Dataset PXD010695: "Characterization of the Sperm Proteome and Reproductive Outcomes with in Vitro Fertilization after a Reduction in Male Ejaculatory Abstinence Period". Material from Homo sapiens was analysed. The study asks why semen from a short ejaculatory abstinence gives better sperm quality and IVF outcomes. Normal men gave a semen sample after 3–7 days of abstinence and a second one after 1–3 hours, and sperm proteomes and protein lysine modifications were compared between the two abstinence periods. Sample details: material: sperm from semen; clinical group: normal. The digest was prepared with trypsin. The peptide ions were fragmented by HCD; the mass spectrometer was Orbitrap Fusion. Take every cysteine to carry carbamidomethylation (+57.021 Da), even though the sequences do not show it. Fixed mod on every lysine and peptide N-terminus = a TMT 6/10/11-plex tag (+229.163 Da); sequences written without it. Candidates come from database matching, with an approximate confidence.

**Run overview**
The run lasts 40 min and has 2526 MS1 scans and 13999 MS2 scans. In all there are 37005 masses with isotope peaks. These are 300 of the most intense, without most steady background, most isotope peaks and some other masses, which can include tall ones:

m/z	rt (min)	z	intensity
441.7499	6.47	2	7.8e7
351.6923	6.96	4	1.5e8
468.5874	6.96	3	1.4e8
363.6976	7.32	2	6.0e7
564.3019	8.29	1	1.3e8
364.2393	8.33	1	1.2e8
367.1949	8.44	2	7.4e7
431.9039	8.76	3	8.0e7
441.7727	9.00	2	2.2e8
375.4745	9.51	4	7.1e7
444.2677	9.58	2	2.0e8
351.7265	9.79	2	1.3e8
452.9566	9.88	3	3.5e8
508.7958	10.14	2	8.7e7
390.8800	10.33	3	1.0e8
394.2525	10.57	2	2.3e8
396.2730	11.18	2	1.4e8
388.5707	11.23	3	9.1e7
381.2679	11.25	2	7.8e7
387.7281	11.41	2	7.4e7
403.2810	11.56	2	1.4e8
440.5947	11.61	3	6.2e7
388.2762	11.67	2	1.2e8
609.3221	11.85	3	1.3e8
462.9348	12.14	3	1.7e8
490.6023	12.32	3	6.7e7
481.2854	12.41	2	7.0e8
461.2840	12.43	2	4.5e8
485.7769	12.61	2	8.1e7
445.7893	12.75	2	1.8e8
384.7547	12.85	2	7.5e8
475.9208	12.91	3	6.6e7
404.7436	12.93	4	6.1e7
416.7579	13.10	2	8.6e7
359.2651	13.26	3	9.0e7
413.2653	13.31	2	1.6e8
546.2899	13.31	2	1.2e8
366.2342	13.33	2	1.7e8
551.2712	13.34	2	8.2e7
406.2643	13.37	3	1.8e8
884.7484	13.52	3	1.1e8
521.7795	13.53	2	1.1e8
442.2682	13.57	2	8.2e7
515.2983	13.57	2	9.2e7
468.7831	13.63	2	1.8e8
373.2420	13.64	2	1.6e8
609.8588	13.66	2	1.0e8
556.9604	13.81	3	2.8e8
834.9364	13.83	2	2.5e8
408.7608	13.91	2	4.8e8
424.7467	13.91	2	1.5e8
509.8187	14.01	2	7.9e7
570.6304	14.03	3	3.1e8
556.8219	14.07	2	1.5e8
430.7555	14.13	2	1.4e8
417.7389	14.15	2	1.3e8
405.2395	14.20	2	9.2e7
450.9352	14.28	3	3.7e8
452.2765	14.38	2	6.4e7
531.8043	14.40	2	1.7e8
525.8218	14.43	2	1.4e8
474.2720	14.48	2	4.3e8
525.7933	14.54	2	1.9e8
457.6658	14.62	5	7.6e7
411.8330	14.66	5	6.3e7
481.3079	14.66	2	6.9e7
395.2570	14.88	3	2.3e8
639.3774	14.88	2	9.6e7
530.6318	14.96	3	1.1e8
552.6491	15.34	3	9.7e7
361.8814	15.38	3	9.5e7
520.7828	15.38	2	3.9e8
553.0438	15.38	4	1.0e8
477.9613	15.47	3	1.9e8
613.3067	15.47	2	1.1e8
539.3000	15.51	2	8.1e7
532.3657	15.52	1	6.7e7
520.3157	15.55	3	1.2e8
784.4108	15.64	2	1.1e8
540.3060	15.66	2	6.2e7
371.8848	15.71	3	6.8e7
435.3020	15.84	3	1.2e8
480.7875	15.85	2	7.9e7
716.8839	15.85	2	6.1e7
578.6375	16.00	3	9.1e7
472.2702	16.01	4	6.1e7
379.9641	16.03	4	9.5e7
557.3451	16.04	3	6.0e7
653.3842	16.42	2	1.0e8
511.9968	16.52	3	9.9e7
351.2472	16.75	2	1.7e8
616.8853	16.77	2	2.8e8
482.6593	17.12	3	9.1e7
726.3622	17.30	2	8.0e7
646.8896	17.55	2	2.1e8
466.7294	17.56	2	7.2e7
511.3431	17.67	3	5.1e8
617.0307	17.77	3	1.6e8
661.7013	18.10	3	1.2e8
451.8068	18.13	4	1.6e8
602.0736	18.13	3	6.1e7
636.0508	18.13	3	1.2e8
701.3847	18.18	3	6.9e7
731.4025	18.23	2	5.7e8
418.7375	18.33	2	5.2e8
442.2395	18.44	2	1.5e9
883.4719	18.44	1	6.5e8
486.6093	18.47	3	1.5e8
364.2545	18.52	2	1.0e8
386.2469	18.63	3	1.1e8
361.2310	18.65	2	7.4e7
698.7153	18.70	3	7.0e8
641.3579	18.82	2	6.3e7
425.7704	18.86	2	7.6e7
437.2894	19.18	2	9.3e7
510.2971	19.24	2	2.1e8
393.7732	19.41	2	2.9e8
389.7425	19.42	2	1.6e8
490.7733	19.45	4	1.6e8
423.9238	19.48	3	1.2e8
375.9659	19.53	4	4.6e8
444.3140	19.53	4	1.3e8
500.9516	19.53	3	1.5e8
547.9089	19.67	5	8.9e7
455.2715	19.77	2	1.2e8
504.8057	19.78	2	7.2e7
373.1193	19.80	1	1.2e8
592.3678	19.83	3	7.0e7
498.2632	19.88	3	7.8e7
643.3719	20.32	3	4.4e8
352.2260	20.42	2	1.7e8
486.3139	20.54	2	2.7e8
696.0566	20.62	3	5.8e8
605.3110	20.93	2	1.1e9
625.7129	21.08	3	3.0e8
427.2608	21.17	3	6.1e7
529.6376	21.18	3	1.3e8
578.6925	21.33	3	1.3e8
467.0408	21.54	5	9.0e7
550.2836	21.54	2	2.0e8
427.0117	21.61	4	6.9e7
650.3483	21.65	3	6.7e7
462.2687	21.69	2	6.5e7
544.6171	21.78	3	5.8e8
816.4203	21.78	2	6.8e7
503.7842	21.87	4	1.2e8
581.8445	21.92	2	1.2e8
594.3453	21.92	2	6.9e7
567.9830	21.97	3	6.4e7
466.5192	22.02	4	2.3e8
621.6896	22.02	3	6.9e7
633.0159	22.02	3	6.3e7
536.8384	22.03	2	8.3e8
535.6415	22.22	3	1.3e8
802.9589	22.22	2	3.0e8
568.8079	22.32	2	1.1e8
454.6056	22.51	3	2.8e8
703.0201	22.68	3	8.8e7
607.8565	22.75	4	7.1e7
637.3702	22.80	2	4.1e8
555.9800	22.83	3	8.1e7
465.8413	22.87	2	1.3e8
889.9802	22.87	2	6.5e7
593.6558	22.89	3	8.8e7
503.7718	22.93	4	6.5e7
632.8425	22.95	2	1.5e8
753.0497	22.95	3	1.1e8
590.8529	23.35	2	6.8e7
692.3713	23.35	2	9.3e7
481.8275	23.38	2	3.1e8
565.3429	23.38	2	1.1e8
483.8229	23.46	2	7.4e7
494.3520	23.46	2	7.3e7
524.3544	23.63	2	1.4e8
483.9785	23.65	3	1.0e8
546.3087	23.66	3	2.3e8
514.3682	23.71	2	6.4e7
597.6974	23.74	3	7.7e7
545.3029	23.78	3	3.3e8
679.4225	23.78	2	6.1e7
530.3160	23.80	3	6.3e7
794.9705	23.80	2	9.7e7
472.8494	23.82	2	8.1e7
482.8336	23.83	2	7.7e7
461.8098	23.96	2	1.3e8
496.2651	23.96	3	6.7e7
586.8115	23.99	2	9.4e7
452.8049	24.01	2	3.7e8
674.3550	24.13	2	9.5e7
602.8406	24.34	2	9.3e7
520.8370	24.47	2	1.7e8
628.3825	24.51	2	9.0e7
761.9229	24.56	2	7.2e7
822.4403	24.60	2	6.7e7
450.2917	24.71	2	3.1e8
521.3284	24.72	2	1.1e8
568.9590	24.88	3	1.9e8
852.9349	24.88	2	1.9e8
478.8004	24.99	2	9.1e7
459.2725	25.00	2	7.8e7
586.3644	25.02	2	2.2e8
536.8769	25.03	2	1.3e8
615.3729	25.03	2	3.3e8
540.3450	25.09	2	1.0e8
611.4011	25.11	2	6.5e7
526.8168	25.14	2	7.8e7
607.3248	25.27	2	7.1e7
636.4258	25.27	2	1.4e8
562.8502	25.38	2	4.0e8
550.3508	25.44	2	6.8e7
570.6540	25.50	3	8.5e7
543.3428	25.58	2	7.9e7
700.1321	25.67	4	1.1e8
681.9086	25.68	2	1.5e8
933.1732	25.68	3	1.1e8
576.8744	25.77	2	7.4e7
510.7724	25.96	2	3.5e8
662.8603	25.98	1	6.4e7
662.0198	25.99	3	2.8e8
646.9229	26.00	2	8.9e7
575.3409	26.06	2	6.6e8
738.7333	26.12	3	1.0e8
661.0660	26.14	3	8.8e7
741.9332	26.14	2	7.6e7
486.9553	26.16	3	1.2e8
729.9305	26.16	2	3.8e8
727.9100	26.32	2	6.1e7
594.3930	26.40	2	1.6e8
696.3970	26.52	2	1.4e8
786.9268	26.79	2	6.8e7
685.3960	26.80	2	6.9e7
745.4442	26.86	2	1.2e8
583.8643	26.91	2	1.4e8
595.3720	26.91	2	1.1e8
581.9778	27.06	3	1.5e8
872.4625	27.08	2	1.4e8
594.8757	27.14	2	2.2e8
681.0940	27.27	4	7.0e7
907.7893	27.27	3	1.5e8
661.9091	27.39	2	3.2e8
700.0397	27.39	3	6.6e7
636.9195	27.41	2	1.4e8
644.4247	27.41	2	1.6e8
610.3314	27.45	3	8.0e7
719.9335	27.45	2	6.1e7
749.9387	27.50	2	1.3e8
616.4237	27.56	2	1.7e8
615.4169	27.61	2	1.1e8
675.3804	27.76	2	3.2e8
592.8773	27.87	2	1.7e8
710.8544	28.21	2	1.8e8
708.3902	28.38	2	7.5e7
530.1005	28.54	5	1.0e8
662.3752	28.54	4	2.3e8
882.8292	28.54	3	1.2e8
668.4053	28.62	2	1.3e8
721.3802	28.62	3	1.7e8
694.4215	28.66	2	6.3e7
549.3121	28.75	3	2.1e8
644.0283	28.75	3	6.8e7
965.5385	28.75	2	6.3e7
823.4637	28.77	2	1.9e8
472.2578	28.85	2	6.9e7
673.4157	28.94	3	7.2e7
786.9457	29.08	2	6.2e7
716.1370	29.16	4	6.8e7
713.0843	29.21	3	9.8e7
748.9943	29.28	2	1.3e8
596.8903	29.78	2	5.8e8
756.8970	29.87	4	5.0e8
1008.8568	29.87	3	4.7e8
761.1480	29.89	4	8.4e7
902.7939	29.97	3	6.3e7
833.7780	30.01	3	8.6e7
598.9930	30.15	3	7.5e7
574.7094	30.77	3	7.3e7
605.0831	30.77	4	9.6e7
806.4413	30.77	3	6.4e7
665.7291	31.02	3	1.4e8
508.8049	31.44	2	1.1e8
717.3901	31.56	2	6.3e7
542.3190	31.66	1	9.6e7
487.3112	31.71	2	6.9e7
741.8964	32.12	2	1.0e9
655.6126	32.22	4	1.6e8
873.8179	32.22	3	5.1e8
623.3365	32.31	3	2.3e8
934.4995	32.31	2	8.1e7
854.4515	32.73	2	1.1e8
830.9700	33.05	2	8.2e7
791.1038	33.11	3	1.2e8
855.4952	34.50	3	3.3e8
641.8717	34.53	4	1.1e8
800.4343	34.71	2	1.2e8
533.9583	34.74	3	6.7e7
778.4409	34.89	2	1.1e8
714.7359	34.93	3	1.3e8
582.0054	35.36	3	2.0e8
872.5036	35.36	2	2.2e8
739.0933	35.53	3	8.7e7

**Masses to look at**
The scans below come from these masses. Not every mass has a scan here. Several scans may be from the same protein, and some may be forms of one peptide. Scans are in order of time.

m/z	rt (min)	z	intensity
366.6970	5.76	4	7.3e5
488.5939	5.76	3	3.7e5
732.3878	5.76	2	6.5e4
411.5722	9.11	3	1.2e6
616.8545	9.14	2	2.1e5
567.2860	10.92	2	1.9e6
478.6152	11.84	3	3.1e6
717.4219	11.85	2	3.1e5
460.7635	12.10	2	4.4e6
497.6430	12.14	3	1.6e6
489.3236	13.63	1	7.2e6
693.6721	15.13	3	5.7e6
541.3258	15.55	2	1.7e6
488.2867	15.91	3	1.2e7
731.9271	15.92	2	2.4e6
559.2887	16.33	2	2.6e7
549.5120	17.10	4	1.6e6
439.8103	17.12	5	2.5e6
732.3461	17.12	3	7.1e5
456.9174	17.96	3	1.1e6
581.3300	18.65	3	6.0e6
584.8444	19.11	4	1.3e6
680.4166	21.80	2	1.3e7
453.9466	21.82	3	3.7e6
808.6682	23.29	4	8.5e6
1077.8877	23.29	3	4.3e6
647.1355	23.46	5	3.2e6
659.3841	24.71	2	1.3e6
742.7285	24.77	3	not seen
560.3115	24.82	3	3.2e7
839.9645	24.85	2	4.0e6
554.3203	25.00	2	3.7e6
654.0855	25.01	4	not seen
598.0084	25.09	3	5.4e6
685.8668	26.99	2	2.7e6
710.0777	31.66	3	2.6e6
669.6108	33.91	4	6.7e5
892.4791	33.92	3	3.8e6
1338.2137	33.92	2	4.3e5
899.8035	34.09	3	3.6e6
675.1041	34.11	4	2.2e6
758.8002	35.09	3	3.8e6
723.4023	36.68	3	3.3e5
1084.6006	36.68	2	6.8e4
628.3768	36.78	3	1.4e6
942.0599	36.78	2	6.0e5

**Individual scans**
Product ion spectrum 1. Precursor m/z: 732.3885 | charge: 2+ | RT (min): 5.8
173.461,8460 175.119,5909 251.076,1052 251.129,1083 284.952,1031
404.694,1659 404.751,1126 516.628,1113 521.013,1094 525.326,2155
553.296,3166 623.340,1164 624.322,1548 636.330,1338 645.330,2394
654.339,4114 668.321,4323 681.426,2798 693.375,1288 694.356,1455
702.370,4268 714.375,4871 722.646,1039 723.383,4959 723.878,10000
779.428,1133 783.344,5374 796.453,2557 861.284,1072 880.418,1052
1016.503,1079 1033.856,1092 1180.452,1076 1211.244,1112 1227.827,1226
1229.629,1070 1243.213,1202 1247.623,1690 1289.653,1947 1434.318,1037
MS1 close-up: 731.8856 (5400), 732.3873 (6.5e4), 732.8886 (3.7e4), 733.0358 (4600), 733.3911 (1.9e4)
Peaks accounted for:
175.119: y1
525.326: y4
681.426: y5
796.453: y6
553.296: b3
668.321: b4
783.344: b5
1289.653: b9
645.330: b9++
779.428: y6-NH3
636.330: b9-H2O++
723.383: parent-H2O++
723.878: parent-NH3++
Plausible peptides:
- HADDDRPPRR, probability 95%

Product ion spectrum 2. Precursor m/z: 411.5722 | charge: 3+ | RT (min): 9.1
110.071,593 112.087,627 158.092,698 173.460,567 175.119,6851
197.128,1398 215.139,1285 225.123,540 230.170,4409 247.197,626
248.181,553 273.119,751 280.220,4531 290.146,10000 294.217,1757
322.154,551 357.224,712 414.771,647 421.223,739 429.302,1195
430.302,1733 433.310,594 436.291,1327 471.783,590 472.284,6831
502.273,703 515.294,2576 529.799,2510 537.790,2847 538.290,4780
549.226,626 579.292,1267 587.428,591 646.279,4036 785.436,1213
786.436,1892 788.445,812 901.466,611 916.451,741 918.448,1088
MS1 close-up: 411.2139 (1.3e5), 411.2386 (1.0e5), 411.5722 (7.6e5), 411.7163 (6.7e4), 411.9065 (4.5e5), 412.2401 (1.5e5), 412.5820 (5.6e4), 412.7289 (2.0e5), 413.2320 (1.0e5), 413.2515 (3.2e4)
Peaks accounted for:
175.119: y1
290.146: y2
549.226: y5
646.279: y6
587.428: b1
294.217: b1++
414.771: b4++
472.284: b5++
529.799: b6++
158.092: y1-NH3
273.119: y2-NH3
112.087: R-NH3 immonium
230.170: whole tag
Plausible peptides:
- KPSGDDR, probability 99%

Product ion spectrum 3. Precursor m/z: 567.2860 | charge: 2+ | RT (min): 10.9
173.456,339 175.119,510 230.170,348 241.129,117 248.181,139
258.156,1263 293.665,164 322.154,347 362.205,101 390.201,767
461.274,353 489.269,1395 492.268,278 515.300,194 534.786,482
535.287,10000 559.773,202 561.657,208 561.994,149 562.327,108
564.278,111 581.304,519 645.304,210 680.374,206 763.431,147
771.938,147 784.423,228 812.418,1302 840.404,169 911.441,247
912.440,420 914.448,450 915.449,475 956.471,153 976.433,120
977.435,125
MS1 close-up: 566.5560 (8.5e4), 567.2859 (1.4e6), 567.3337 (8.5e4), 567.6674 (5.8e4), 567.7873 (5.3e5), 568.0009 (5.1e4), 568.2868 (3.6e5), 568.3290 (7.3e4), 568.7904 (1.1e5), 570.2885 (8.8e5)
Peaks accounted for:
175.119: y1
322.154: y2
645.304: y5
390.201: b1
489.269: b2
812.418: b5
258.156: y2-CH4SO
581.304: y5-CH4SO
680.374: y6-CH4SO
362.205: a1
461.274: a2
784.423: a5
535.287: parent-CH4SO++
230.170: whole tag
Plausible peptides:
- CVPPEM[Oxidation]R, probability 98%

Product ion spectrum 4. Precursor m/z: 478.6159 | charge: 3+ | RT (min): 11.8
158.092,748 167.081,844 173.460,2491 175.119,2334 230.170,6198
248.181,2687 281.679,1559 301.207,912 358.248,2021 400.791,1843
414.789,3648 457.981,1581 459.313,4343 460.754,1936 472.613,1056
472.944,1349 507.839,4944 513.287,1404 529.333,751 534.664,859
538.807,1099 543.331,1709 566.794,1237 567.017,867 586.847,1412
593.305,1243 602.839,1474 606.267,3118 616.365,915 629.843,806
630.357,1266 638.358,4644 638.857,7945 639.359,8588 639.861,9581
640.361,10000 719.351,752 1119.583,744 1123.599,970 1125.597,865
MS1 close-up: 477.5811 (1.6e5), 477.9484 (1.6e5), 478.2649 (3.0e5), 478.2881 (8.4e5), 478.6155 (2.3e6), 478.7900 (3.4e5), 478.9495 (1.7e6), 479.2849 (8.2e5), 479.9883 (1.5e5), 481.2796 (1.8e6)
Peaks accounted for:
175.119: y1
606.267: y5
719.351: y6
538.807: y7++
358.248: b2++
414.789: b3++
543.331: b5++
586.847: b6++
630.357: b7++
158.092: y1-NH3
472.613: parent-H2O+++
472.944: parent-NH3+++
230.170: whole tag
Plausible peptides:
- QKLPCSSR, probability 99%

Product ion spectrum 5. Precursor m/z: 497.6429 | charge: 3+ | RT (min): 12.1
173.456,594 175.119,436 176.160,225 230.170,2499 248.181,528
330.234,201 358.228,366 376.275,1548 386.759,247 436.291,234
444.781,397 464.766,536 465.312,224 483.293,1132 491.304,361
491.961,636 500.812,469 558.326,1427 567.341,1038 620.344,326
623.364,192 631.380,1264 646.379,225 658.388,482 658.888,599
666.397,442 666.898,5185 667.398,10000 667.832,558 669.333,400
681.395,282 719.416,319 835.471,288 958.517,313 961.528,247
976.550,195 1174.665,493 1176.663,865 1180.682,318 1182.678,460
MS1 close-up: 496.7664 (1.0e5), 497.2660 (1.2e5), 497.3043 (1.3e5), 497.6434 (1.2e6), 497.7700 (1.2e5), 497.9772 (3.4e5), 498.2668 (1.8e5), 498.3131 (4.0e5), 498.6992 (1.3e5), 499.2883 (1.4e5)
Peaks accounted for:
376.275: y1
491.304: y2
620.344: y3
719.416: y4
358.228: b1
386.759: b3++
436.291: b4++
500.812: b5++
558.326: b6++
330.234: a1
230.170: whole tag
Plausible peptides:
- QGKVEDK, probability 99%

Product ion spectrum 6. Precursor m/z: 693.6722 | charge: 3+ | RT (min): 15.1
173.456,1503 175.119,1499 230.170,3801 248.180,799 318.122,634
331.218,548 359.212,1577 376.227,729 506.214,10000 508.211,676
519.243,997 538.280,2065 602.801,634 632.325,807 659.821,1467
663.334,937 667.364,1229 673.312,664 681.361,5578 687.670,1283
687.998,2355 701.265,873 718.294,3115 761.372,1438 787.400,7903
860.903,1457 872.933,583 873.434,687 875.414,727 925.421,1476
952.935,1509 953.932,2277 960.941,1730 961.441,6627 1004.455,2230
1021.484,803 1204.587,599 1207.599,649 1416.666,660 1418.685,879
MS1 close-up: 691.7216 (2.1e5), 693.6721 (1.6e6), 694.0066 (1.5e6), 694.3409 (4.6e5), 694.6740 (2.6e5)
Peaks accounted for:
175.119: y1
506.214: y4
718.294: y6
538.280: y7++
1204.587: y8
602.801: y8++
659.821: y9++
860.903: y12++
359.212: b1
519.243: b2
632.325: b3
761.372: b4
875.414: b5
1004.455: b6
681.361: b7++
787.400: b9++
872.933: b11++
318.122: y2-NH3
701.265: y6-NH3
331.218: a1
687.670: parent-H2O+++
687.998: parent-NH3+++
230.170: whole tag
873.434: b11++ iso1
Plausible peptides:
- ECLENEKPDGNCR, probability 99%

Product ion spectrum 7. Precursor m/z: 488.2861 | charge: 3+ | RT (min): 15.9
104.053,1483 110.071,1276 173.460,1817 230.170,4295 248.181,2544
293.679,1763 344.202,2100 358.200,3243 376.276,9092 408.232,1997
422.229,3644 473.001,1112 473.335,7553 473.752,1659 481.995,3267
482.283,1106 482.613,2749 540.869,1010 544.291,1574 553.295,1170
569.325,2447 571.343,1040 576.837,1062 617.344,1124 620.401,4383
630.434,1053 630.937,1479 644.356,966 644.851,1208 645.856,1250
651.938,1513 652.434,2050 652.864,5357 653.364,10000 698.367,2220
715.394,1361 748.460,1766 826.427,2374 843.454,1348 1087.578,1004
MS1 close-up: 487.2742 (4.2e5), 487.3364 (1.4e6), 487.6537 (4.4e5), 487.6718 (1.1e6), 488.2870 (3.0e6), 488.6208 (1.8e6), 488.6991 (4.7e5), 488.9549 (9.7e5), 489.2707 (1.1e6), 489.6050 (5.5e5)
Peaks accounted for:
376.276: y1
620.401: y3
748.460: y4
293.679: b3++
715.394: b4
358.200: b4++
843.454: b5
422.229: b5++
1087.578: b7
544.291: b7++
569.325: b3-NH3
698.367: b4-NH3
826.427: b5-NH3
482.283: parent-H2O+++
482.613: parent-NH3+++
104.053: M immonium
230.170: whole tag
Plausible peptides:
- RAEEQMLK, probability 98%

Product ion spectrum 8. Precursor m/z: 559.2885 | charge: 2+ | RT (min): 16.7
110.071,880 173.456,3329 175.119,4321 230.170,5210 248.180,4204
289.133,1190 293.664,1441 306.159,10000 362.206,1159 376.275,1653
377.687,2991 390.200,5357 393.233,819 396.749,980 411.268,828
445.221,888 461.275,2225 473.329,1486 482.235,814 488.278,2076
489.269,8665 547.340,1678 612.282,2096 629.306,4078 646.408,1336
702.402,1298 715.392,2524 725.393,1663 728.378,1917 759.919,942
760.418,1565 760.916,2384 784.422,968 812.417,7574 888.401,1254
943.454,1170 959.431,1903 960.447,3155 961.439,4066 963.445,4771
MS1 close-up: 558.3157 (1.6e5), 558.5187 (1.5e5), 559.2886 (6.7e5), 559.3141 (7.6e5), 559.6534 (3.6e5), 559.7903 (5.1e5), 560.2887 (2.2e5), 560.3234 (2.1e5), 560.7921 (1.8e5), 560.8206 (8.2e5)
Compared with scan 3, the neutral mass is about 15.99 Da lighter. Recurring here: scan 3's b1, b2, b5 and y1. Moved by the same mass: that scan's y2 to 306.159, y5 to 629.306.
Peaks accounted for:
175.119: y1
306.159: y2
629.306: y5
728.378: y6
390.200: b1
489.269: b2
812.417: b5
943.454: b6
289.133: y2-NH3
612.282: y5-NH3
362.206: a1
461.275: a2
784.422: a5
230.170: whole tag
Plausible peptides:
- CVPPEMR, probability 90%

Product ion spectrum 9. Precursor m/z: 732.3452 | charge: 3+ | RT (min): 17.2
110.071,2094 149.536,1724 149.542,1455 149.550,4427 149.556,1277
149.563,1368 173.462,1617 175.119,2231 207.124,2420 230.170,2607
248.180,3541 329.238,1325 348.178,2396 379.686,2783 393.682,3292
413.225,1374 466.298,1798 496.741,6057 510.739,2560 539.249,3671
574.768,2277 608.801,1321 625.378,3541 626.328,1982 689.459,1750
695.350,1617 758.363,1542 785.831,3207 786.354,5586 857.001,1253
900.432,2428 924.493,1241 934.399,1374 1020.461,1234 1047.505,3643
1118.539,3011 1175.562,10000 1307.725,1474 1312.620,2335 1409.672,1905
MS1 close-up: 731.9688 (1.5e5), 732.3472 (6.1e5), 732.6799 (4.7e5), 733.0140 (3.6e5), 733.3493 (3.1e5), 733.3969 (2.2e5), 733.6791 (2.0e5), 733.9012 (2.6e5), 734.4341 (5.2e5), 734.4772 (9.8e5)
Peaks accounted for:
175.119: y1
413.225: y3
625.378: y5
900.432: y7
1047.505: y8
1118.539: y9
1175.562: y10
1312.620: y11
1409.672: y12
329.238: b1
466.298: b2
626.328: b3
786.354: b4
393.682: b4++
1020.461: b6
510.739: b6++
539.249: b7++
574.768: b8++
785.831: b11++
758.363: a4
110.071: H immonium
230.170: whole tag
Plausible peptides:
- VHCCPHGAFCDLVHTR, probability 99%

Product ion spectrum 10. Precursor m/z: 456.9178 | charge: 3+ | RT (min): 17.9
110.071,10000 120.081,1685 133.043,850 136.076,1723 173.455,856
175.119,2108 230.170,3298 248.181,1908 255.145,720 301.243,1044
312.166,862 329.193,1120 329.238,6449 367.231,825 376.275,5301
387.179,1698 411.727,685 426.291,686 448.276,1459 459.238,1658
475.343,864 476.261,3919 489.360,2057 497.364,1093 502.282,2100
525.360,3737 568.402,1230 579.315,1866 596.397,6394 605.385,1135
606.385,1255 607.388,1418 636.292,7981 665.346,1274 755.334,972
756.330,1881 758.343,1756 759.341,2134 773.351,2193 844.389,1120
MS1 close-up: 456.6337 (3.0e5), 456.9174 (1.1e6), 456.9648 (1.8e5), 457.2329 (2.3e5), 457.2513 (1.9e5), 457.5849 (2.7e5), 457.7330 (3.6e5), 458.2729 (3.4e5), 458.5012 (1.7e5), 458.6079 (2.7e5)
Peaks accounted for:
175.119: y1
329.193: y3
476.261: y4
636.292: y5
773.351: y6
387.179: y6++
844.389: y7
329.238: b1
426.291: b2
525.360: b3
596.397: b4
367.231: b5++
255.145: y2-NH3
312.166: y3-NH3
459.238: y4-NH3
756.330: y6-NH3
301.243: a1
497.364: a3
568.402: a4
110.071: H immonium
120.081: F immonium
133.043: C(cam) immonium
230.170: whole tag
Plausible peptides:
- VPVAHCFGPR, probability 99%

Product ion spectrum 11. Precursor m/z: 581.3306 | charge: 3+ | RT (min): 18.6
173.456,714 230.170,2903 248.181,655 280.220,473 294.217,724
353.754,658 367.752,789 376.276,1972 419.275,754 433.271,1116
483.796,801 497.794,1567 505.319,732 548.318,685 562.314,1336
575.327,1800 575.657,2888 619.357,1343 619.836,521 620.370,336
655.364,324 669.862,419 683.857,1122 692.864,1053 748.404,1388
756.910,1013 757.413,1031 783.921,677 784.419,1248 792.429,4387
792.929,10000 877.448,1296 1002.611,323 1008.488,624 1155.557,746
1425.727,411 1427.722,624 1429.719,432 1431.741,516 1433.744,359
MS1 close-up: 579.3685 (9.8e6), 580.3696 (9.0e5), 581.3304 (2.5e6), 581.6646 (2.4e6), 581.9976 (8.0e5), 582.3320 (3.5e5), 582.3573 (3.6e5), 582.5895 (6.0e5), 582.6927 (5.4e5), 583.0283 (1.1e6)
Peaks accounted for:
376.276: y1
505.319: y2
619.357: y3
748.404: y4
877.448: y5
1008.488: y6
1155.557: y7
294.217: b1++
367.752: b2++
433.271: b3++
497.794: b4++
562.314: b5++
683.857: b7++
575.327: parent-H2O+++
575.657: parent-NH3+++
230.170: whole tag
Plausible peptides:
- KFMEENEK, probability 99%

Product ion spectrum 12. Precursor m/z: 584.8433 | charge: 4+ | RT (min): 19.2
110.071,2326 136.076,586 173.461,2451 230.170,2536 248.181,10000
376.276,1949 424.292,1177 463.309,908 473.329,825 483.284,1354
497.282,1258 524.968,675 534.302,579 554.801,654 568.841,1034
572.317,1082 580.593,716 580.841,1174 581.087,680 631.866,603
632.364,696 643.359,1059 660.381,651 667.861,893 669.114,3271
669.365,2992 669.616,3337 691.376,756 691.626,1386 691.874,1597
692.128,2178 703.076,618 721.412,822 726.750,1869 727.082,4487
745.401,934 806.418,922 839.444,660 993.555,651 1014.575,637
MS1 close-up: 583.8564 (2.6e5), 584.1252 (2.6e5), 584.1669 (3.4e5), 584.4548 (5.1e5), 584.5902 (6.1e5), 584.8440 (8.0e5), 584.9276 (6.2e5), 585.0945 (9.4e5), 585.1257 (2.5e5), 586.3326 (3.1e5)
Peaks accounted for:
376.276: y1
424.292: y3++
631.866: y6++
660.381: y10+++
745.401: b8++
580.593: parent-NH3++++
230.170: whole tag
580.841: parent-NH3++++ iso1
632.364: y6++ iso1
Plausible peptides:
- QKEMVWNN[Deamidated]NKK, probability 20%
- QKEMVWN[Deamidated]NNKK, probability 15%
The doubt is over which residue is modified.

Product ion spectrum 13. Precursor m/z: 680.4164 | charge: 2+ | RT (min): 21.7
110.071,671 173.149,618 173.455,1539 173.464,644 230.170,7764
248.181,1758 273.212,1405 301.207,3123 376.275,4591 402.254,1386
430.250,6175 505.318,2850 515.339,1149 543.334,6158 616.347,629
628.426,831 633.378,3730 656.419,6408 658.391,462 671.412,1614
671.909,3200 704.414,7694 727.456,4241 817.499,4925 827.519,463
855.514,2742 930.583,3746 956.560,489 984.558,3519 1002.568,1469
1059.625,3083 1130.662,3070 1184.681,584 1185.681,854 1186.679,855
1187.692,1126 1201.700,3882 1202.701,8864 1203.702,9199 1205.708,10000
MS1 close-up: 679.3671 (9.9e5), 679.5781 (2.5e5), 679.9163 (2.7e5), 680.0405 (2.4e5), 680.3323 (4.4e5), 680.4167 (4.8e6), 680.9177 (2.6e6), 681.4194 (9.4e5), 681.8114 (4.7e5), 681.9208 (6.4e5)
Peaks accounted for:
376.275: y1
505.318: y2
633.378: y3
704.414: y4
817.499: y5
930.583: y6
1059.625: y7
301.207: b1
430.250: b2
543.334: b3
656.419: b4
727.456: b5
855.514: b6
984.558: b7
616.347: y3-NH3
273.212: a1
402.254: a2
515.339: a3
628.426: a4
827.519: a6
956.560: a7
671.412: parent-H2O++
671.909: parent-NH3++
230.170: whole tag
Plausible peptides:
- AELLAQEK, probability 99%

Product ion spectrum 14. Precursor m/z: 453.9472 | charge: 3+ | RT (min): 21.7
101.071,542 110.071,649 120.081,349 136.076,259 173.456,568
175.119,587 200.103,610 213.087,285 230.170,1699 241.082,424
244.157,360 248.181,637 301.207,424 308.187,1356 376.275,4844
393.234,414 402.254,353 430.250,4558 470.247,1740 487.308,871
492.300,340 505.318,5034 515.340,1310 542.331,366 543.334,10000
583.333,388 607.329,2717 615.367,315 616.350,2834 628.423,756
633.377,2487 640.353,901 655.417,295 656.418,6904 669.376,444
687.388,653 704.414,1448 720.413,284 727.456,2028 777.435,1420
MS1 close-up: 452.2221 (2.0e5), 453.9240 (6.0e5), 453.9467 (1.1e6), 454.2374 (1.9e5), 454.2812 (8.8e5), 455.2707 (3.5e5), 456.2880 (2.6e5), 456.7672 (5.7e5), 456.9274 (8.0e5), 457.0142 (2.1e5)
The same neutral mass as scan 13, at another charge and at about the same time. Recurring here: scan 13's b2, b3, b4, b5, y1, y2, y3 and y4.
Peaks accounted for:
376.275: y1
505.318: y2
633.377: y3
704.414: y4
301.207: b1
430.250: b2
543.334: b3
656.418: b4
727.456: b5
487.308: y2-H2O
244.157: y2-H2O++
615.367: y3-H2O
616.350: y3-NH3
308.187: y3-H2O++
687.388: y4-NH3
402.254: a2
515.340: a3
628.423: a4
200.103: internal AQ
101.071: Q immonium
230.170: whole tag
Plausible peptides:
- AELLAQEK, probability 99%

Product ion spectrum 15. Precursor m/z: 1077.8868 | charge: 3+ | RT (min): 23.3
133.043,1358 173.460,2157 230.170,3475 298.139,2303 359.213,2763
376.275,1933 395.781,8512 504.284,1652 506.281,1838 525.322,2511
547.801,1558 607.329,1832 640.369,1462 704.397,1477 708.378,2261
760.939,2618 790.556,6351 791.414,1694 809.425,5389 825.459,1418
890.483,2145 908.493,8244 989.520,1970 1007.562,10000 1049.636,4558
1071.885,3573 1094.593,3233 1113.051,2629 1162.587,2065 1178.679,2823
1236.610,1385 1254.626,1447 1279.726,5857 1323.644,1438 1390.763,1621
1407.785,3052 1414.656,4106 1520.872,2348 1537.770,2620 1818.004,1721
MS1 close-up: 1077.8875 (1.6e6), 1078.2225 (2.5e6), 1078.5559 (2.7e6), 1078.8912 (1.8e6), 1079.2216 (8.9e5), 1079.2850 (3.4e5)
Peaks accounted for:
376.275: y1
790.556: y3
395.781: y3++
1049.636: y6
525.322: y6++
1178.679: y7
1279.726: y8
640.369: y8++
1407.785: y9
704.397: y9++
1520.872: y10
760.939: y10++
825.459: y11++
1818.004: y13
989.520: y14++
1113.051: y16++
1162.587: y17++
359.213: b1
506.281: b2
607.329: b3
708.378: b4
809.425: b5
908.493: b6
1007.562: b7
1094.593: b8
1254.626: b9
1414.656: b10
1390.763: y9-NH3
791.414: b5-H2O
890.483: b6-H2O
1236.610: b9-H2O
1071.885: parent-H2O+++
298.139: internal PAE
133.043: C(cam) immonium
230.170: whole tag
Plausible peptides:
- EFTTTVVSCCPAELQTEGSN[Deamidated]GKK, probability 99%

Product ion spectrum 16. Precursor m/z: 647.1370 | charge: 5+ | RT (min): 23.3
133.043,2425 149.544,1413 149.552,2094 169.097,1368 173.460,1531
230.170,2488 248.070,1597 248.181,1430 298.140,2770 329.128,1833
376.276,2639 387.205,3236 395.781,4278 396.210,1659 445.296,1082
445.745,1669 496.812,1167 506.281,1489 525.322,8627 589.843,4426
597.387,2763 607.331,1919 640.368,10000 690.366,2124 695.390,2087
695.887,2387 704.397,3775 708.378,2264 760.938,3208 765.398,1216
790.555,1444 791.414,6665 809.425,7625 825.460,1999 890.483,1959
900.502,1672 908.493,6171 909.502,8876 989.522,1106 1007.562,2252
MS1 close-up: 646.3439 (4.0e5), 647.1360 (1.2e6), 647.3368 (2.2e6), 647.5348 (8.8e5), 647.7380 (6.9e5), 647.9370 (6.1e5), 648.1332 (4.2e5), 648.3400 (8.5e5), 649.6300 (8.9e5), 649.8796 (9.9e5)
The same neutral mass as scan 15, at another charge and at about the same time. The peaks in common include scan 15's y3, y3++, y6++, y8++, y9++, y10++, y11++ and y14++.
Peaks accounted for:
376.276: y1
790.555: y3
395.781: y3++
496.812: y5++
525.322: y6++
589.843: y7++
640.368: y8++
704.397: y9++
760.938: y10++
825.460: y11++
909.502: y13++
989.522: y14++
506.281: b2
607.331: b3
708.378: b4
809.425: b5
908.493: b6
1007.562: b7
695.390: y9-H2O++
695.887: y9-NH3++
900.502: y13-H2O++
690.366: b4-H2O
791.414: b5-H2O
890.483: b6-H2O
169.097: internal PA
248.070: internal SC
298.140: internal PAE
329.128: internal CPA
133.043: C(cam) immonium
230.170: whole tag
Plausible peptides:
- EFTTTVVSCCPAELQTEGSN[Deamidated]GKK, probability 98%

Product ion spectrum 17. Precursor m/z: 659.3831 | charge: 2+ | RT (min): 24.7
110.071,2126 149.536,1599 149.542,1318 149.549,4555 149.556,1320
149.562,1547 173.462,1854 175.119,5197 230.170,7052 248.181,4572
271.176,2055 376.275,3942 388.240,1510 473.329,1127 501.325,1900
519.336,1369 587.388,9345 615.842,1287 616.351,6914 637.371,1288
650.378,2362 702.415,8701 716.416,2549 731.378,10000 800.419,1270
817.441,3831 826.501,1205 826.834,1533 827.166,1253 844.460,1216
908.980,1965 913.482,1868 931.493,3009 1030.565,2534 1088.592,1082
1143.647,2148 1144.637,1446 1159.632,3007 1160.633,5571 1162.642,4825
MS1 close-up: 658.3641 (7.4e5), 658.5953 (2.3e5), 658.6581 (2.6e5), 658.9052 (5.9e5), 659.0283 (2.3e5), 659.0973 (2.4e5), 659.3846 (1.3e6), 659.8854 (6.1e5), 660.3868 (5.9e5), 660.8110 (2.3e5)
Peaks accounted for:
175.119: y1
587.388: y5
702.415: y6
817.441: y7
388.240: b2
501.325: b3
616.351: b4
731.378: b5
844.460: b6
931.493: b7
1030.565: b8
1143.647: b9
271.176: y2-NH3
800.419: y7-NH3
913.482: b7-H2O
473.329: a3
650.378: parent-H2O++
230.170: whole tag
Plausible peptides:
- GTIN[Deamidated]DISVLR, probability 99%

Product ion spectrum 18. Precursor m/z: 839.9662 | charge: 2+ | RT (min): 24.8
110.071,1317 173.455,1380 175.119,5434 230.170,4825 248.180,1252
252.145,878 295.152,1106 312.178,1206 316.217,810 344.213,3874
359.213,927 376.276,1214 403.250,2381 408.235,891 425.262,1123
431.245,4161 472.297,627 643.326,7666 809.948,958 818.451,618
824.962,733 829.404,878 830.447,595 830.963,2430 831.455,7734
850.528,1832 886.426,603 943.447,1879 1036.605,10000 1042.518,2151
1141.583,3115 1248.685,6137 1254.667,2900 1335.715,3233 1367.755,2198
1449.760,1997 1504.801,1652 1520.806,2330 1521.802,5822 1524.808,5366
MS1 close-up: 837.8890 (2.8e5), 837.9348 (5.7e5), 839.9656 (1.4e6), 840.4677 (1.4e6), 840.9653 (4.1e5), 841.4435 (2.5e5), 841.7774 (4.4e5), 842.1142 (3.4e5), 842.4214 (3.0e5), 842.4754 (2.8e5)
Peaks accounted for:
175.119: y1
312.178: y2
425.262: y3
850.528: y8
1036.605: y9
1248.685: y11
1335.715: y12
344.213: b1
431.245: b2
643.326: b4
829.404: b5
886.426: b6
943.447: b7
1042.518: b8
1141.583: b9
1254.667: b10
1367.755: b11
1504.801: b12
295.152: y2-NH3
408.235: y3-NH3
316.217: a1
403.250: a2
830.963: parent-H2O++
831.455: parent-NH3++
110.071: H immonium
230.170: whole tag
Plausible peptides:
- NSPDWGGVVILHR, probability 99%

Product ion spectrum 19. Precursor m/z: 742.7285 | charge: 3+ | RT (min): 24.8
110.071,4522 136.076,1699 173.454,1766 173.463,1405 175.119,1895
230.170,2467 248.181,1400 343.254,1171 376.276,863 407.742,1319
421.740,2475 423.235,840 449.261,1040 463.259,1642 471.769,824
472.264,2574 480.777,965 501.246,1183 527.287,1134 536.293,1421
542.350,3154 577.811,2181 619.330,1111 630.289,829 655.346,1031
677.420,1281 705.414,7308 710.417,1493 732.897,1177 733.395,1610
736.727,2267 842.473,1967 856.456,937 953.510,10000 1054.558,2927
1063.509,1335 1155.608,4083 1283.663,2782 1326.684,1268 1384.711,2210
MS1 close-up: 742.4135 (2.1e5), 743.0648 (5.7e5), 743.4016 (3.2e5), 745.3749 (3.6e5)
Peaks accounted for:
175.119: y1
501.246: y3
630.289: y4
856.456: y6
953.510: y7
1054.558: y8
1155.608: y9
1283.663: y10
1384.711: y11
343.254: b1
542.350: b3
705.414: b4
842.473: b5
421.740: b5++
472.264: b6++
536.293: b7++
463.259: b6-H2O++
527.287: b7-H2O++
577.811: b8-H2O++
677.420: a4
736.727: parent-H2O+++
110.071: H immonium
136.076: Y immonium
230.170: whole tag
Plausible peptides:
- LQAYHTQTTPLIEYYR, probability 99%

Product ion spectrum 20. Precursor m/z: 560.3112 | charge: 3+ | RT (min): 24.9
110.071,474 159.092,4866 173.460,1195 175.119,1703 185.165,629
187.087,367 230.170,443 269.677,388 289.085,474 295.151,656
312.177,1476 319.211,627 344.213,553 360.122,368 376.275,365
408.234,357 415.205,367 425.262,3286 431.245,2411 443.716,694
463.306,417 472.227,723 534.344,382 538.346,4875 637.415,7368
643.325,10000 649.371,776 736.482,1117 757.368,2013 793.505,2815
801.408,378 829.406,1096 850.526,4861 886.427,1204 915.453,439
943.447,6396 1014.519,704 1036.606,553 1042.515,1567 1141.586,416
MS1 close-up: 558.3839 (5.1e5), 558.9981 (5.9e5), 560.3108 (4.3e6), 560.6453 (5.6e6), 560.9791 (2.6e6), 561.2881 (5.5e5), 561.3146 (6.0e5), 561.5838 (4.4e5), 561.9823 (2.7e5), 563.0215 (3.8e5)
Same neutral mass as scan 18, in a different charge state and at about the same time. The peaks in common include that scan's b7, b8, b9, y1, y2, y3, y8 and y9.
Peaks accounted for:
175.119: y1
312.177: y2
425.262: y3
538.346: y4
269.677: y4++
637.415: y5
319.211: y5++
736.482: y6
793.505: y7
850.526: y8
1036.606: y9
344.213: b1
431.245: b2
643.325: b4
829.406: b5
886.427: b6
943.447: b7
1042.515: b8
1141.586: b9
295.151: y2-NH3
408.234: y3-NH3
801.408: a5
915.453: a7
1014.519: a8
463.306: internal VILH
110.071: H immonium
159.092: W immonium
230.170: whole tag
Plausible peptides:
- NSPDWGGVVILHR, probability 99%

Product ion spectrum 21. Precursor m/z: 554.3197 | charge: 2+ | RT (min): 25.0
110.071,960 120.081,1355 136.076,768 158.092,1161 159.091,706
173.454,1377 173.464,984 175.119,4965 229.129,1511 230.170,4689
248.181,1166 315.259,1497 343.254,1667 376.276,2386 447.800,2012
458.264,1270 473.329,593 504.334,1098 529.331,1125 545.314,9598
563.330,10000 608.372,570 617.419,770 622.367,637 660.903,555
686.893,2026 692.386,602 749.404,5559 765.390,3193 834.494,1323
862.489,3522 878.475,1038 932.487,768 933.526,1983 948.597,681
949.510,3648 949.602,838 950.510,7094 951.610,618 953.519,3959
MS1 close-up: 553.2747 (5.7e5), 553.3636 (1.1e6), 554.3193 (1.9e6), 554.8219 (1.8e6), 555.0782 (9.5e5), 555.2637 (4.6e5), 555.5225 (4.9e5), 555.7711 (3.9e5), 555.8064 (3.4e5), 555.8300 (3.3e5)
Peaks accounted for:
175.119: y1
563.330: y5
765.390: y7
343.254: b1
545.314: b3
692.386: b4
749.404: b5
862.489: b6
933.526: b7
158.092: y1-NH3
229.129: y2-NH3
315.259: a1
834.494: a6
120.081: F immonium
230.170: whole tag
Plausible peptides:
- ISDFGLAR, probability 99%

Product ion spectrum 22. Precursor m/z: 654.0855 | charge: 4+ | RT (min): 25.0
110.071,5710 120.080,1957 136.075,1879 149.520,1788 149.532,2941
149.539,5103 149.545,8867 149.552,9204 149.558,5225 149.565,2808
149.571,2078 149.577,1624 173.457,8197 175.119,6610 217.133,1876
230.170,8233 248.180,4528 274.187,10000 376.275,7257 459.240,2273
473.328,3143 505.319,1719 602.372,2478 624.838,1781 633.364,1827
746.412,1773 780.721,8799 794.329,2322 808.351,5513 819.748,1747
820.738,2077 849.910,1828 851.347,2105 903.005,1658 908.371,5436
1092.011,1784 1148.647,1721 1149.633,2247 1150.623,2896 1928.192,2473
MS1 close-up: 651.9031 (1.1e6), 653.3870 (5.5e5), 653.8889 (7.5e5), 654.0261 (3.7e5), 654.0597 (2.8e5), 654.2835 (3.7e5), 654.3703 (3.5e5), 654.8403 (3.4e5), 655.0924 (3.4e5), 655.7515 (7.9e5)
Peaks accounted for: nothing assigned
Plausible peptides: not identified

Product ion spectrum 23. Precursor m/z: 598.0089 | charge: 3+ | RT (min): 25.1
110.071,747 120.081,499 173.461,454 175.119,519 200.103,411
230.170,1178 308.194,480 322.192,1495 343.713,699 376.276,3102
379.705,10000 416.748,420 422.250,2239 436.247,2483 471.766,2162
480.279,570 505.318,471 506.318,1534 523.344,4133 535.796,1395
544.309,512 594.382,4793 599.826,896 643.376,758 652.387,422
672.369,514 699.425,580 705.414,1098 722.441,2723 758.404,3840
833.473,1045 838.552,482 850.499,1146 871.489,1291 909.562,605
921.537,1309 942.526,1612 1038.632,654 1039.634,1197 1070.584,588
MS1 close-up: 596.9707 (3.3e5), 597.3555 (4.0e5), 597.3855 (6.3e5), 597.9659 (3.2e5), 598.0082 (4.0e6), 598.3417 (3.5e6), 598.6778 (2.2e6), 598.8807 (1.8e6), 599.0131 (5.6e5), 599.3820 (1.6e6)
Peaks accounted for:
376.276: y1
523.344: y2
594.382: y3
722.441: y4
850.499: y5
921.537: y6
506.318: b2
643.376: b3
322.192: b3++
758.404: b4
379.705: b4++
871.489: b5
436.247: b5++
942.526: b6
471.766: b6++
1070.584: b7
535.796: b7++
599.826: b8++
705.414: y4-NH3
833.473: y5-NH3
200.103: internal AQ
110.071: H immonium
120.081: F immonium
230.170: whole tag
Plausible peptides:
- LYHDIAQQAFK, probability 99%

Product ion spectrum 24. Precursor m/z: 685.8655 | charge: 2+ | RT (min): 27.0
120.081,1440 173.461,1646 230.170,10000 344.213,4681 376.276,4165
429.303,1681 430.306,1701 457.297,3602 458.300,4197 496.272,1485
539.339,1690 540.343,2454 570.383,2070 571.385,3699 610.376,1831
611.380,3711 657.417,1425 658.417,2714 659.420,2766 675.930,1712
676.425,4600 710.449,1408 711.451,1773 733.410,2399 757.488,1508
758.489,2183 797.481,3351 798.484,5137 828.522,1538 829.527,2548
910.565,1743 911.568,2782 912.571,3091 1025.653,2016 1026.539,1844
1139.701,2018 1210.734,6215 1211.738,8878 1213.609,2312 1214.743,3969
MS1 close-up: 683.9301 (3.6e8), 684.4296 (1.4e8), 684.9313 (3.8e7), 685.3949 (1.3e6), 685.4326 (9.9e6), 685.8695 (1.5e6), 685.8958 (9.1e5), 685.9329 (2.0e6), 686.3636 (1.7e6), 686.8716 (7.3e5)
Peaks accounted for:
1026.539: y9
733.410: b5
120.081: F immonium
230.170: whole tag
Plausible peptides:
- DGFLAFQTSR, probability 60%

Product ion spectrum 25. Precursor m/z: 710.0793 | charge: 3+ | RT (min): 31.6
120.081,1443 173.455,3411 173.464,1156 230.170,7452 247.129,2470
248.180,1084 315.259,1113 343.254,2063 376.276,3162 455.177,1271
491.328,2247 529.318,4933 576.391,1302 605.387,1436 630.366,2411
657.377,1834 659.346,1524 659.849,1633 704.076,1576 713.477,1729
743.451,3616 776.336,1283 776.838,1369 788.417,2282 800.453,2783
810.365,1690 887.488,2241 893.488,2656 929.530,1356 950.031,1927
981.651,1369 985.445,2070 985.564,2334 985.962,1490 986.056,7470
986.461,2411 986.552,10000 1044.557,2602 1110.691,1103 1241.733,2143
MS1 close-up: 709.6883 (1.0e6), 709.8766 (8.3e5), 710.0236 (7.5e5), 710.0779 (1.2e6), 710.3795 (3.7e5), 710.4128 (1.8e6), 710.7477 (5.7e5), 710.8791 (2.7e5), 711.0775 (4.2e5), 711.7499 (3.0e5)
Peaks accounted for:
376.276: y1
981.651: y4
491.328: y4++
1110.691: y5
1241.733: y6
800.453: y9++
893.488: y11++
343.254: b1
529.318: b3
657.377: b4
788.417: b5
887.488: b6
315.259: a1
704.076: parent-H2O+++
120.081: F immonium
230.170: whole tag
Plausible peptides:
- LADQMVMEFTKK, probability 99%

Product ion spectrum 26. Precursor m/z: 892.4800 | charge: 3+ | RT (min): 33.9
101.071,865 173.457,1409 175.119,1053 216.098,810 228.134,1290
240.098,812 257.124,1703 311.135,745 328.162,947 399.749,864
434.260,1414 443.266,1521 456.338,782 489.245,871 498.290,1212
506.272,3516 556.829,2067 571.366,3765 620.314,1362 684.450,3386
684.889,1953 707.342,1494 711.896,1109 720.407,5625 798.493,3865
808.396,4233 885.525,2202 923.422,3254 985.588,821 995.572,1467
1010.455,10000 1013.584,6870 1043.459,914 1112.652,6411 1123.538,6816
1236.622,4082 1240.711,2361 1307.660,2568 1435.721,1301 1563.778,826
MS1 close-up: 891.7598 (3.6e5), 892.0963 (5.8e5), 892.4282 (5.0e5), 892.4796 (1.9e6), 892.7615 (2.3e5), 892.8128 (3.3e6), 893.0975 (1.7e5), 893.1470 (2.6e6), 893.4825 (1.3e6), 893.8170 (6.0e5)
Peaks accounted for:
175.119: y1
506.272: y4
620.314: y5
707.342: y6
808.396: y7
923.422: y8
1010.455: y9
1123.538: y10
1236.622: y11
1307.660: y12
1435.721: y13
1563.778: y14
456.338: b2
571.366: b3
684.450: b4
798.493: b5
885.525: b6
1013.584: b7
1112.652: b8
1240.711: b9
489.245: y4-NH3
995.572: b7-H2O
985.588: a7
216.098: internal SQ
228.134: internal IN
257.124: internal QQ
328.162: internal QQA
101.071: Q immonium
Plausible peptides:
- ILDINSQVQQALLSDTSNPAYR, probability 99%

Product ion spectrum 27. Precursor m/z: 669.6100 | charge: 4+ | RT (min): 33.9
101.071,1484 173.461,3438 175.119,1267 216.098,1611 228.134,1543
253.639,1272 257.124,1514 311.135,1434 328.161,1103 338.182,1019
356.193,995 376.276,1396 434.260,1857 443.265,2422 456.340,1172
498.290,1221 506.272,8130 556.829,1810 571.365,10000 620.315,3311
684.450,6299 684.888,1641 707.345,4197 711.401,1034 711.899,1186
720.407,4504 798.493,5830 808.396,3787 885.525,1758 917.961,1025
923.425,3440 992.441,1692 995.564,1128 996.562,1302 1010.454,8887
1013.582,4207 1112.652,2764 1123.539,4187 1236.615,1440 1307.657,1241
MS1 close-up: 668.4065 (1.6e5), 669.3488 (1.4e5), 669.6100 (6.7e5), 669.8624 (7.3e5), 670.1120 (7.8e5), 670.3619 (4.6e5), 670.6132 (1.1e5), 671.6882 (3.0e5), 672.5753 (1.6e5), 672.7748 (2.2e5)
The same neutral mass as scan 26, in a different charge state and at about the same time. Shared peaks include that scan's y5, y6, y7, y8, y9, y10, y11 and y12.
Peaks accounted for:
175.119: y1
338.182: y2
506.272: y4
253.639: y4++
620.315: y5
707.345: y6
808.396: y7
923.425: y8
1010.454: y9
1123.539: y10
1236.615: y11
1307.657: y12
456.340: b2
571.365: b3
684.450: b4
798.493: b5
885.525: b6
1013.582: b7
1112.652: b8
992.441: y9-H2O
995.564: b7-H2O
996.562: b7-NH3
216.098: internal SQ
228.134: internal IN
257.124: internal QQ
328.161: internal QQA
356.193: internal QVQ
101.071: Q immonium
Plausible peptides:
- ILDINSQVQQALLSDTSNPAYR, probability 99%

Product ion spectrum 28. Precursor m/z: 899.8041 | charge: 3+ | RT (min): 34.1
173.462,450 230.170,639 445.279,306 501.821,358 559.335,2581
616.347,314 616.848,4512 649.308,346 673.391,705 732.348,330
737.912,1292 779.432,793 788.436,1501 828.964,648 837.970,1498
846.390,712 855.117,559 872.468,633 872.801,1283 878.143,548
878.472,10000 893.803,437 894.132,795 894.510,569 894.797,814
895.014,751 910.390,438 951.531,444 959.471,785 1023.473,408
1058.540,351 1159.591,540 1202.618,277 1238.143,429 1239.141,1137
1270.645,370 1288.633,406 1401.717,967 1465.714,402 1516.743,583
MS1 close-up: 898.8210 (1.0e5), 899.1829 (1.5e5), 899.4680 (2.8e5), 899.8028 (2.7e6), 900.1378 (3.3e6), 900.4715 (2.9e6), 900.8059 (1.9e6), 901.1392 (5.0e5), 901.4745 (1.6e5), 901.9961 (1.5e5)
Peaks accounted for:
649.308: y5
910.390: y7
1023.473: y8
1465.714: y12
445.279: b4++
501.821: b5++
559.335: b6++
616.848: b7++
673.391: b8++
737.912: b9++
788.436: b10++
837.970: b11++
894.510: b12++
951.531: b13++
732.348: y6-CH4SO
846.390: y7-CH4SO
959.471: y8-CH4SO
1058.540: y9-CH4SO
1159.591: y10-CH4SO
1288.633: y11-CH4SO
1401.717: y12-CH4SO
1516.743: y13-CH4SO
779.432: b10-H2O++
828.964: b11-H2O++
878.472: parent-CH4SO+++
893.803: parent-H2O+++
894.132: parent-NH3+++
230.170: whole tag
895.014: b12++ iso1
Plausible peptides:
- TSNKIDDIETVINM[Oxidation]LCNSR, probability 99%

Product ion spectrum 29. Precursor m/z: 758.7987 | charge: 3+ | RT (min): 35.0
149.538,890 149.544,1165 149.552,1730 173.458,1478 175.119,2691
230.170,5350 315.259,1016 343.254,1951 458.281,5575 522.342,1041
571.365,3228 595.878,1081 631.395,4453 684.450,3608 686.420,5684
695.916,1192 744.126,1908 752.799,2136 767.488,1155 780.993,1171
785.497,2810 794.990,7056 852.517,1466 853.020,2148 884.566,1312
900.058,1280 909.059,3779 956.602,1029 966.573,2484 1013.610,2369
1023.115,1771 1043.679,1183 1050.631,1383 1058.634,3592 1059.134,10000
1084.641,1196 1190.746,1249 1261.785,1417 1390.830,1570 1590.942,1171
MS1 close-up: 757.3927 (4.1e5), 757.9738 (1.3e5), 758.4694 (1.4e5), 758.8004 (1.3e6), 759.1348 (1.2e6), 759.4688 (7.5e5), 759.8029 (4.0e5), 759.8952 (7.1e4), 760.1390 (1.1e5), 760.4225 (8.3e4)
Peaks accounted for:
175.119: y1
686.420: y6
1043.679: y7
522.342: y7++
1190.746: y8
595.878: y8++
1261.785: y9
631.395: y9++
1390.830: y10
695.916: y10++
1590.942: y12
852.517: y13++
909.059: y14++
966.573: y15++
343.254: b1
458.281: b2
571.365: b3
684.450: b4
785.497: b5
884.566: b6
1013.610: b7
1084.641: b8
794.990: b10++
900.058: b12++
956.602: b13++
1050.631: b15++
767.488: b5-H2O
315.259: a1
752.799: parent-H2O+++
230.170: whole tag
853.020: y13++ iso1
Plausible peptides:
- LDLITVEAFKPILSTR, probability 99%

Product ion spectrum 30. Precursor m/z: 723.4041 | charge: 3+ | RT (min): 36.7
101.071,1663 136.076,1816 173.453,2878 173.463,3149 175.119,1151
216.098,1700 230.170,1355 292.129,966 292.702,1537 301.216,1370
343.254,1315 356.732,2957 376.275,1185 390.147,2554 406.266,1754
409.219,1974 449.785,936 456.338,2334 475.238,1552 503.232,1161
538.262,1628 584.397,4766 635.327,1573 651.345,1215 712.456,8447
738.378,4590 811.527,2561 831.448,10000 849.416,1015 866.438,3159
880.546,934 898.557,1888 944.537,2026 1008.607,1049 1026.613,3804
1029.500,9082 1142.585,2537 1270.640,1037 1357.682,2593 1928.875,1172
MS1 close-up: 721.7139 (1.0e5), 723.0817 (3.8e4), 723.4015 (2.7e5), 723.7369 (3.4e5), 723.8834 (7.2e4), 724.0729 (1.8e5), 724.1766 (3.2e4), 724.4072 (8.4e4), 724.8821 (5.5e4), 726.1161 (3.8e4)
Peaks accounted for:
175.119: y1
409.219: y3
538.262: y4
651.345: y5
738.378: y6
866.438: y7
1029.500: y8
1142.585: y9
1270.640: y10
1357.682: y11
343.254: b1
456.338: b2
584.397: b3
712.456: b4
811.527: b5
898.557: b6
1026.613: b7
849.416: y7-NH3
880.546: b6-H2O
1008.607: b7-H2O
216.098: internal SQ
292.129: internal YQ
101.071: Q immonium
136.076: Y immonium
230.170: whole tag
Plausible peptides:
- LLQQVSQIYQSIEFSR, probability 99%

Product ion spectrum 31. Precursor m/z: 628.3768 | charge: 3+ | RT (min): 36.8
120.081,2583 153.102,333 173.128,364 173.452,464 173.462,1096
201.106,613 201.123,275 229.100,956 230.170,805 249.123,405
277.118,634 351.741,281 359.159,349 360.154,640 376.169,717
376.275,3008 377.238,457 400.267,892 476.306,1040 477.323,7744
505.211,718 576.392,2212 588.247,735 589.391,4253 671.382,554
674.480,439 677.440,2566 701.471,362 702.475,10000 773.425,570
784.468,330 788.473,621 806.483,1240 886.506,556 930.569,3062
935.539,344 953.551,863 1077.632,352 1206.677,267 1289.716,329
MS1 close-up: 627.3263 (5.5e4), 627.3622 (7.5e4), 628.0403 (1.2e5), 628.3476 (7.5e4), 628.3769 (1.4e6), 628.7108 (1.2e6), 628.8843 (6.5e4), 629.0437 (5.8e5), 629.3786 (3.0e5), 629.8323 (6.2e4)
Peaks accounted for:
376.275: y1
477.323: y2
576.392: y3
677.440: y4
806.483: y5
953.551: y6
377.238: b1
476.306: b2
589.391: b3
702.475: b4
930.569: b6
1077.632: b7
1206.677: b8
788.473: y5-H2O
935.539: y6-H2O
1289.716: b9-H2O
674.480: a4
173.128: internal TV-CO
201.106: internal PM-CO
201.123: internal TV
229.100: internal PM
249.123: internal FE-CO
277.118: internal FE
376.169: internal PMF
505.211: internal PMFE
120.081: F immonium
230.170: whole tag
Plausible peptides:
- FVLIPMFETVTK, probability 99%

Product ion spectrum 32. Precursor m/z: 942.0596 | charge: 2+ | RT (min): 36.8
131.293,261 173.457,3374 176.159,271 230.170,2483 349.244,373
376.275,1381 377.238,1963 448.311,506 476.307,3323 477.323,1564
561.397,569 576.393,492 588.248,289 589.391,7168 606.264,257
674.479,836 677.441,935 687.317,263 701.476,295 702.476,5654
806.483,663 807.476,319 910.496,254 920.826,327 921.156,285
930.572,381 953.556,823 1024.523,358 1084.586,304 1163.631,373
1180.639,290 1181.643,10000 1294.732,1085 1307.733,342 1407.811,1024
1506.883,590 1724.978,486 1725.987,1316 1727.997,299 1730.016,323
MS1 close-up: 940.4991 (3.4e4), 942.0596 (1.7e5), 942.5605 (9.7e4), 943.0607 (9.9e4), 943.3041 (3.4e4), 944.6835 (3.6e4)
The same neutral mass as scan 31, in a different charge state and at about the same time. The peaks in common include that scan's b4, b6, y1, y2, y3, y4, y5 and y6.
Peaks accounted for:
376.275: y1
477.323: y2
576.393: y3
677.441: y4
806.483: y5
953.556: y6
1084.586: y7
1181.643: y8
1294.732: y9
1407.811: y10
1506.883: y11
377.238: b1
476.307: b2
589.391: b3
702.476: b4
930.572: b6
1307.733: b9
1163.631: y8-H2O
349.244: a1
448.311: a2
561.397: a3
674.479: a4
606.264: internal PMFET
230.170: whole tag
Plausible peptides:
- FVLIPMFETVTK, probability 99%

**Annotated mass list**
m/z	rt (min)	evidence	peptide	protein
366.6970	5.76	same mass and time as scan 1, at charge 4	HADDDRPPRR	EIF3A
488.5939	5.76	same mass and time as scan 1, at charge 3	HADDDRPPRR	EIF3A
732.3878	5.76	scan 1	HADDDRPPRR	EIF3A
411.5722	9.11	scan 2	KPSGDDR	IRAK4
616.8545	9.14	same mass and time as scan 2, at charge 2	KPSGDDR	IRAK4
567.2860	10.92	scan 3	CVPPEM[Oxidation]R	SPESP1
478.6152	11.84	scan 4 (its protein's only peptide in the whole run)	QKLPCSSR	TTC29 (rests on one peptide)
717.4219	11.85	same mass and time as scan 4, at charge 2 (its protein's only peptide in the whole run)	QKLPCSSR	TTC29 (rests on one peptide)
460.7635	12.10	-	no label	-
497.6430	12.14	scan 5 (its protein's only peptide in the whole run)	QGKVEDK	TOLLIP (rests on one peptide)
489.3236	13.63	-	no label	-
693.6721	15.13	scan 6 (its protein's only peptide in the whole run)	ECLENEKPDGNCR	DEFB105A (rests on one peptide)
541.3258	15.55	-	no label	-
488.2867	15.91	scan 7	RAEEQMLK	EIF3A
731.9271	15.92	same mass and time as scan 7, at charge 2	RAEEQMLK	EIF3A
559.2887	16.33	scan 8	CVPPEMR	SPESP1
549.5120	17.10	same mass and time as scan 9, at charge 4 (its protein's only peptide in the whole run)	VHCCPHGAFCDLVHTR	GRN (rests on one peptide)
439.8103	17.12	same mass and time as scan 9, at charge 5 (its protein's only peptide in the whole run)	VHCCPHGAFCDLVHTR	GRN (rests on one peptide)
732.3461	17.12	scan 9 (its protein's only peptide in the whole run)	VHCCPHGAFCDLVHTR	GRN (rests on one peptide)
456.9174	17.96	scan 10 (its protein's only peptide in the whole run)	VPVAHCFGPR	DGKQ (rests on one peptide)
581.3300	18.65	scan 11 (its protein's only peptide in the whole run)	KFMEENEK	BCAP29 (rests on one peptide)
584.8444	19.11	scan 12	QKEMVWNN[Deamidated]NKK (only a guess)	CFAP45, if the peptide is right
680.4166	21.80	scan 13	AELLAQEK	CFAP45
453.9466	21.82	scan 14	AELLAQEK	CFAP45
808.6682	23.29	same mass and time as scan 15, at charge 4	EFTTTVVSCCPAELQTEGSN[Deamidated]GKK	AARSD1
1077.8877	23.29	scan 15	EFTTTVVSCCPAELQTEGSN[Deamidated]GKK	AARSD1
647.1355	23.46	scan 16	EFTTTVVSCCPAELQTEGSN[Deamidated]GKK	AARSD1
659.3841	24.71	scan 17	GTIN[Deamidated]DISVLR	AARSD1
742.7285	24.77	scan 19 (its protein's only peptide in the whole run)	LQAYHTQTTPLIEYYR	AK2 (rests on one peptide)
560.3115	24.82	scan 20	NSPDWGGVVILHR	AARSD1
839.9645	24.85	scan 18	NSPDWGGVVILHR	AARSD1
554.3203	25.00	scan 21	ISDFGLAR	IRAK4
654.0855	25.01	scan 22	no label	-
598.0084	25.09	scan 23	LYHDIAQQAFK	EIF3A
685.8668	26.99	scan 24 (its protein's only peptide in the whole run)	DGFLAFQTSR (uncertain)	TRAPPC1, if the peptide is right (rests on one peptide)
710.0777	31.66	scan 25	LADQMVMEFTKK	CFAP45
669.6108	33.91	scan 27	ILDINSQVQQALLSDTSNPAYR	SPESP1
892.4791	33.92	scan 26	ILDINSQVQQALLSDTSNPAYR	SPESP1
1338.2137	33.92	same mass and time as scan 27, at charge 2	ILDINSQVQQALLSDTSNPAYR	SPESP1
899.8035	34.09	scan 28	TSNKIDDIETVINM[Oxidation]LCNSR	SPESP1
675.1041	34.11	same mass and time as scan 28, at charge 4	TSNKIDDIETVINM[Oxidation]LCNSR	SPESP1
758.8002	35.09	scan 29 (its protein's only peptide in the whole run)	LDLITVEAFKPILSTR	PSMG1 (rests on one peptide)
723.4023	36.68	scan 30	LLQQVSQIYQSIEFSR	EIF3A
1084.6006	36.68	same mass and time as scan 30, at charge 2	LLQQVSQIYQSIEFSR	EIF3A
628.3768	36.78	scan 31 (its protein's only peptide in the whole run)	FVLIPMFETVTK	PDE9A (rests on one peptide)
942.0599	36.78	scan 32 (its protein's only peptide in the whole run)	FVLIPMFETVTK	PDE9A (rests on one peptide)

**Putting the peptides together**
- Scans 1, 7, 23 and 30: 4 peptides of Eukaryotic translation initiation factor 3 subunit A (EIF3A, Q14152). These scans cover residues 173-183, 439-454, 817-824 and 1011-1020 of its 1382 residues.
- Scans 2 and 21: 2 peptides of Interleukin-1 receptor-associated kinase 4 (IRAK4, Q9NWZ3). These scans cover residues 41-47 and 327-334 of its 460 residues.
- Scans 3, 8, 26, 27 and 28: 3 peptides of Sperm equatorial segment protein 1 (SPESP1, Q6UW49). These scans cover residues 230-251, 289-307 and 318-324 of its 350 residues.
- Scans 13, 14 and 25: 2 peptides of Cilia- and flagella-associated protein 45 (CFAP45, Q9UL16). These scans cover residues 327-346 of its 551 residues. Scan 12 may belong here too.
- Scans 15, 16, 17, 18 and 20: 3 peptides of Alanyl-tRNA editing protein Aarsd1 (AARSD1, Q9BTE6). These scans cover residues 13-35, 62-71 and 306-318 of its 412 residues.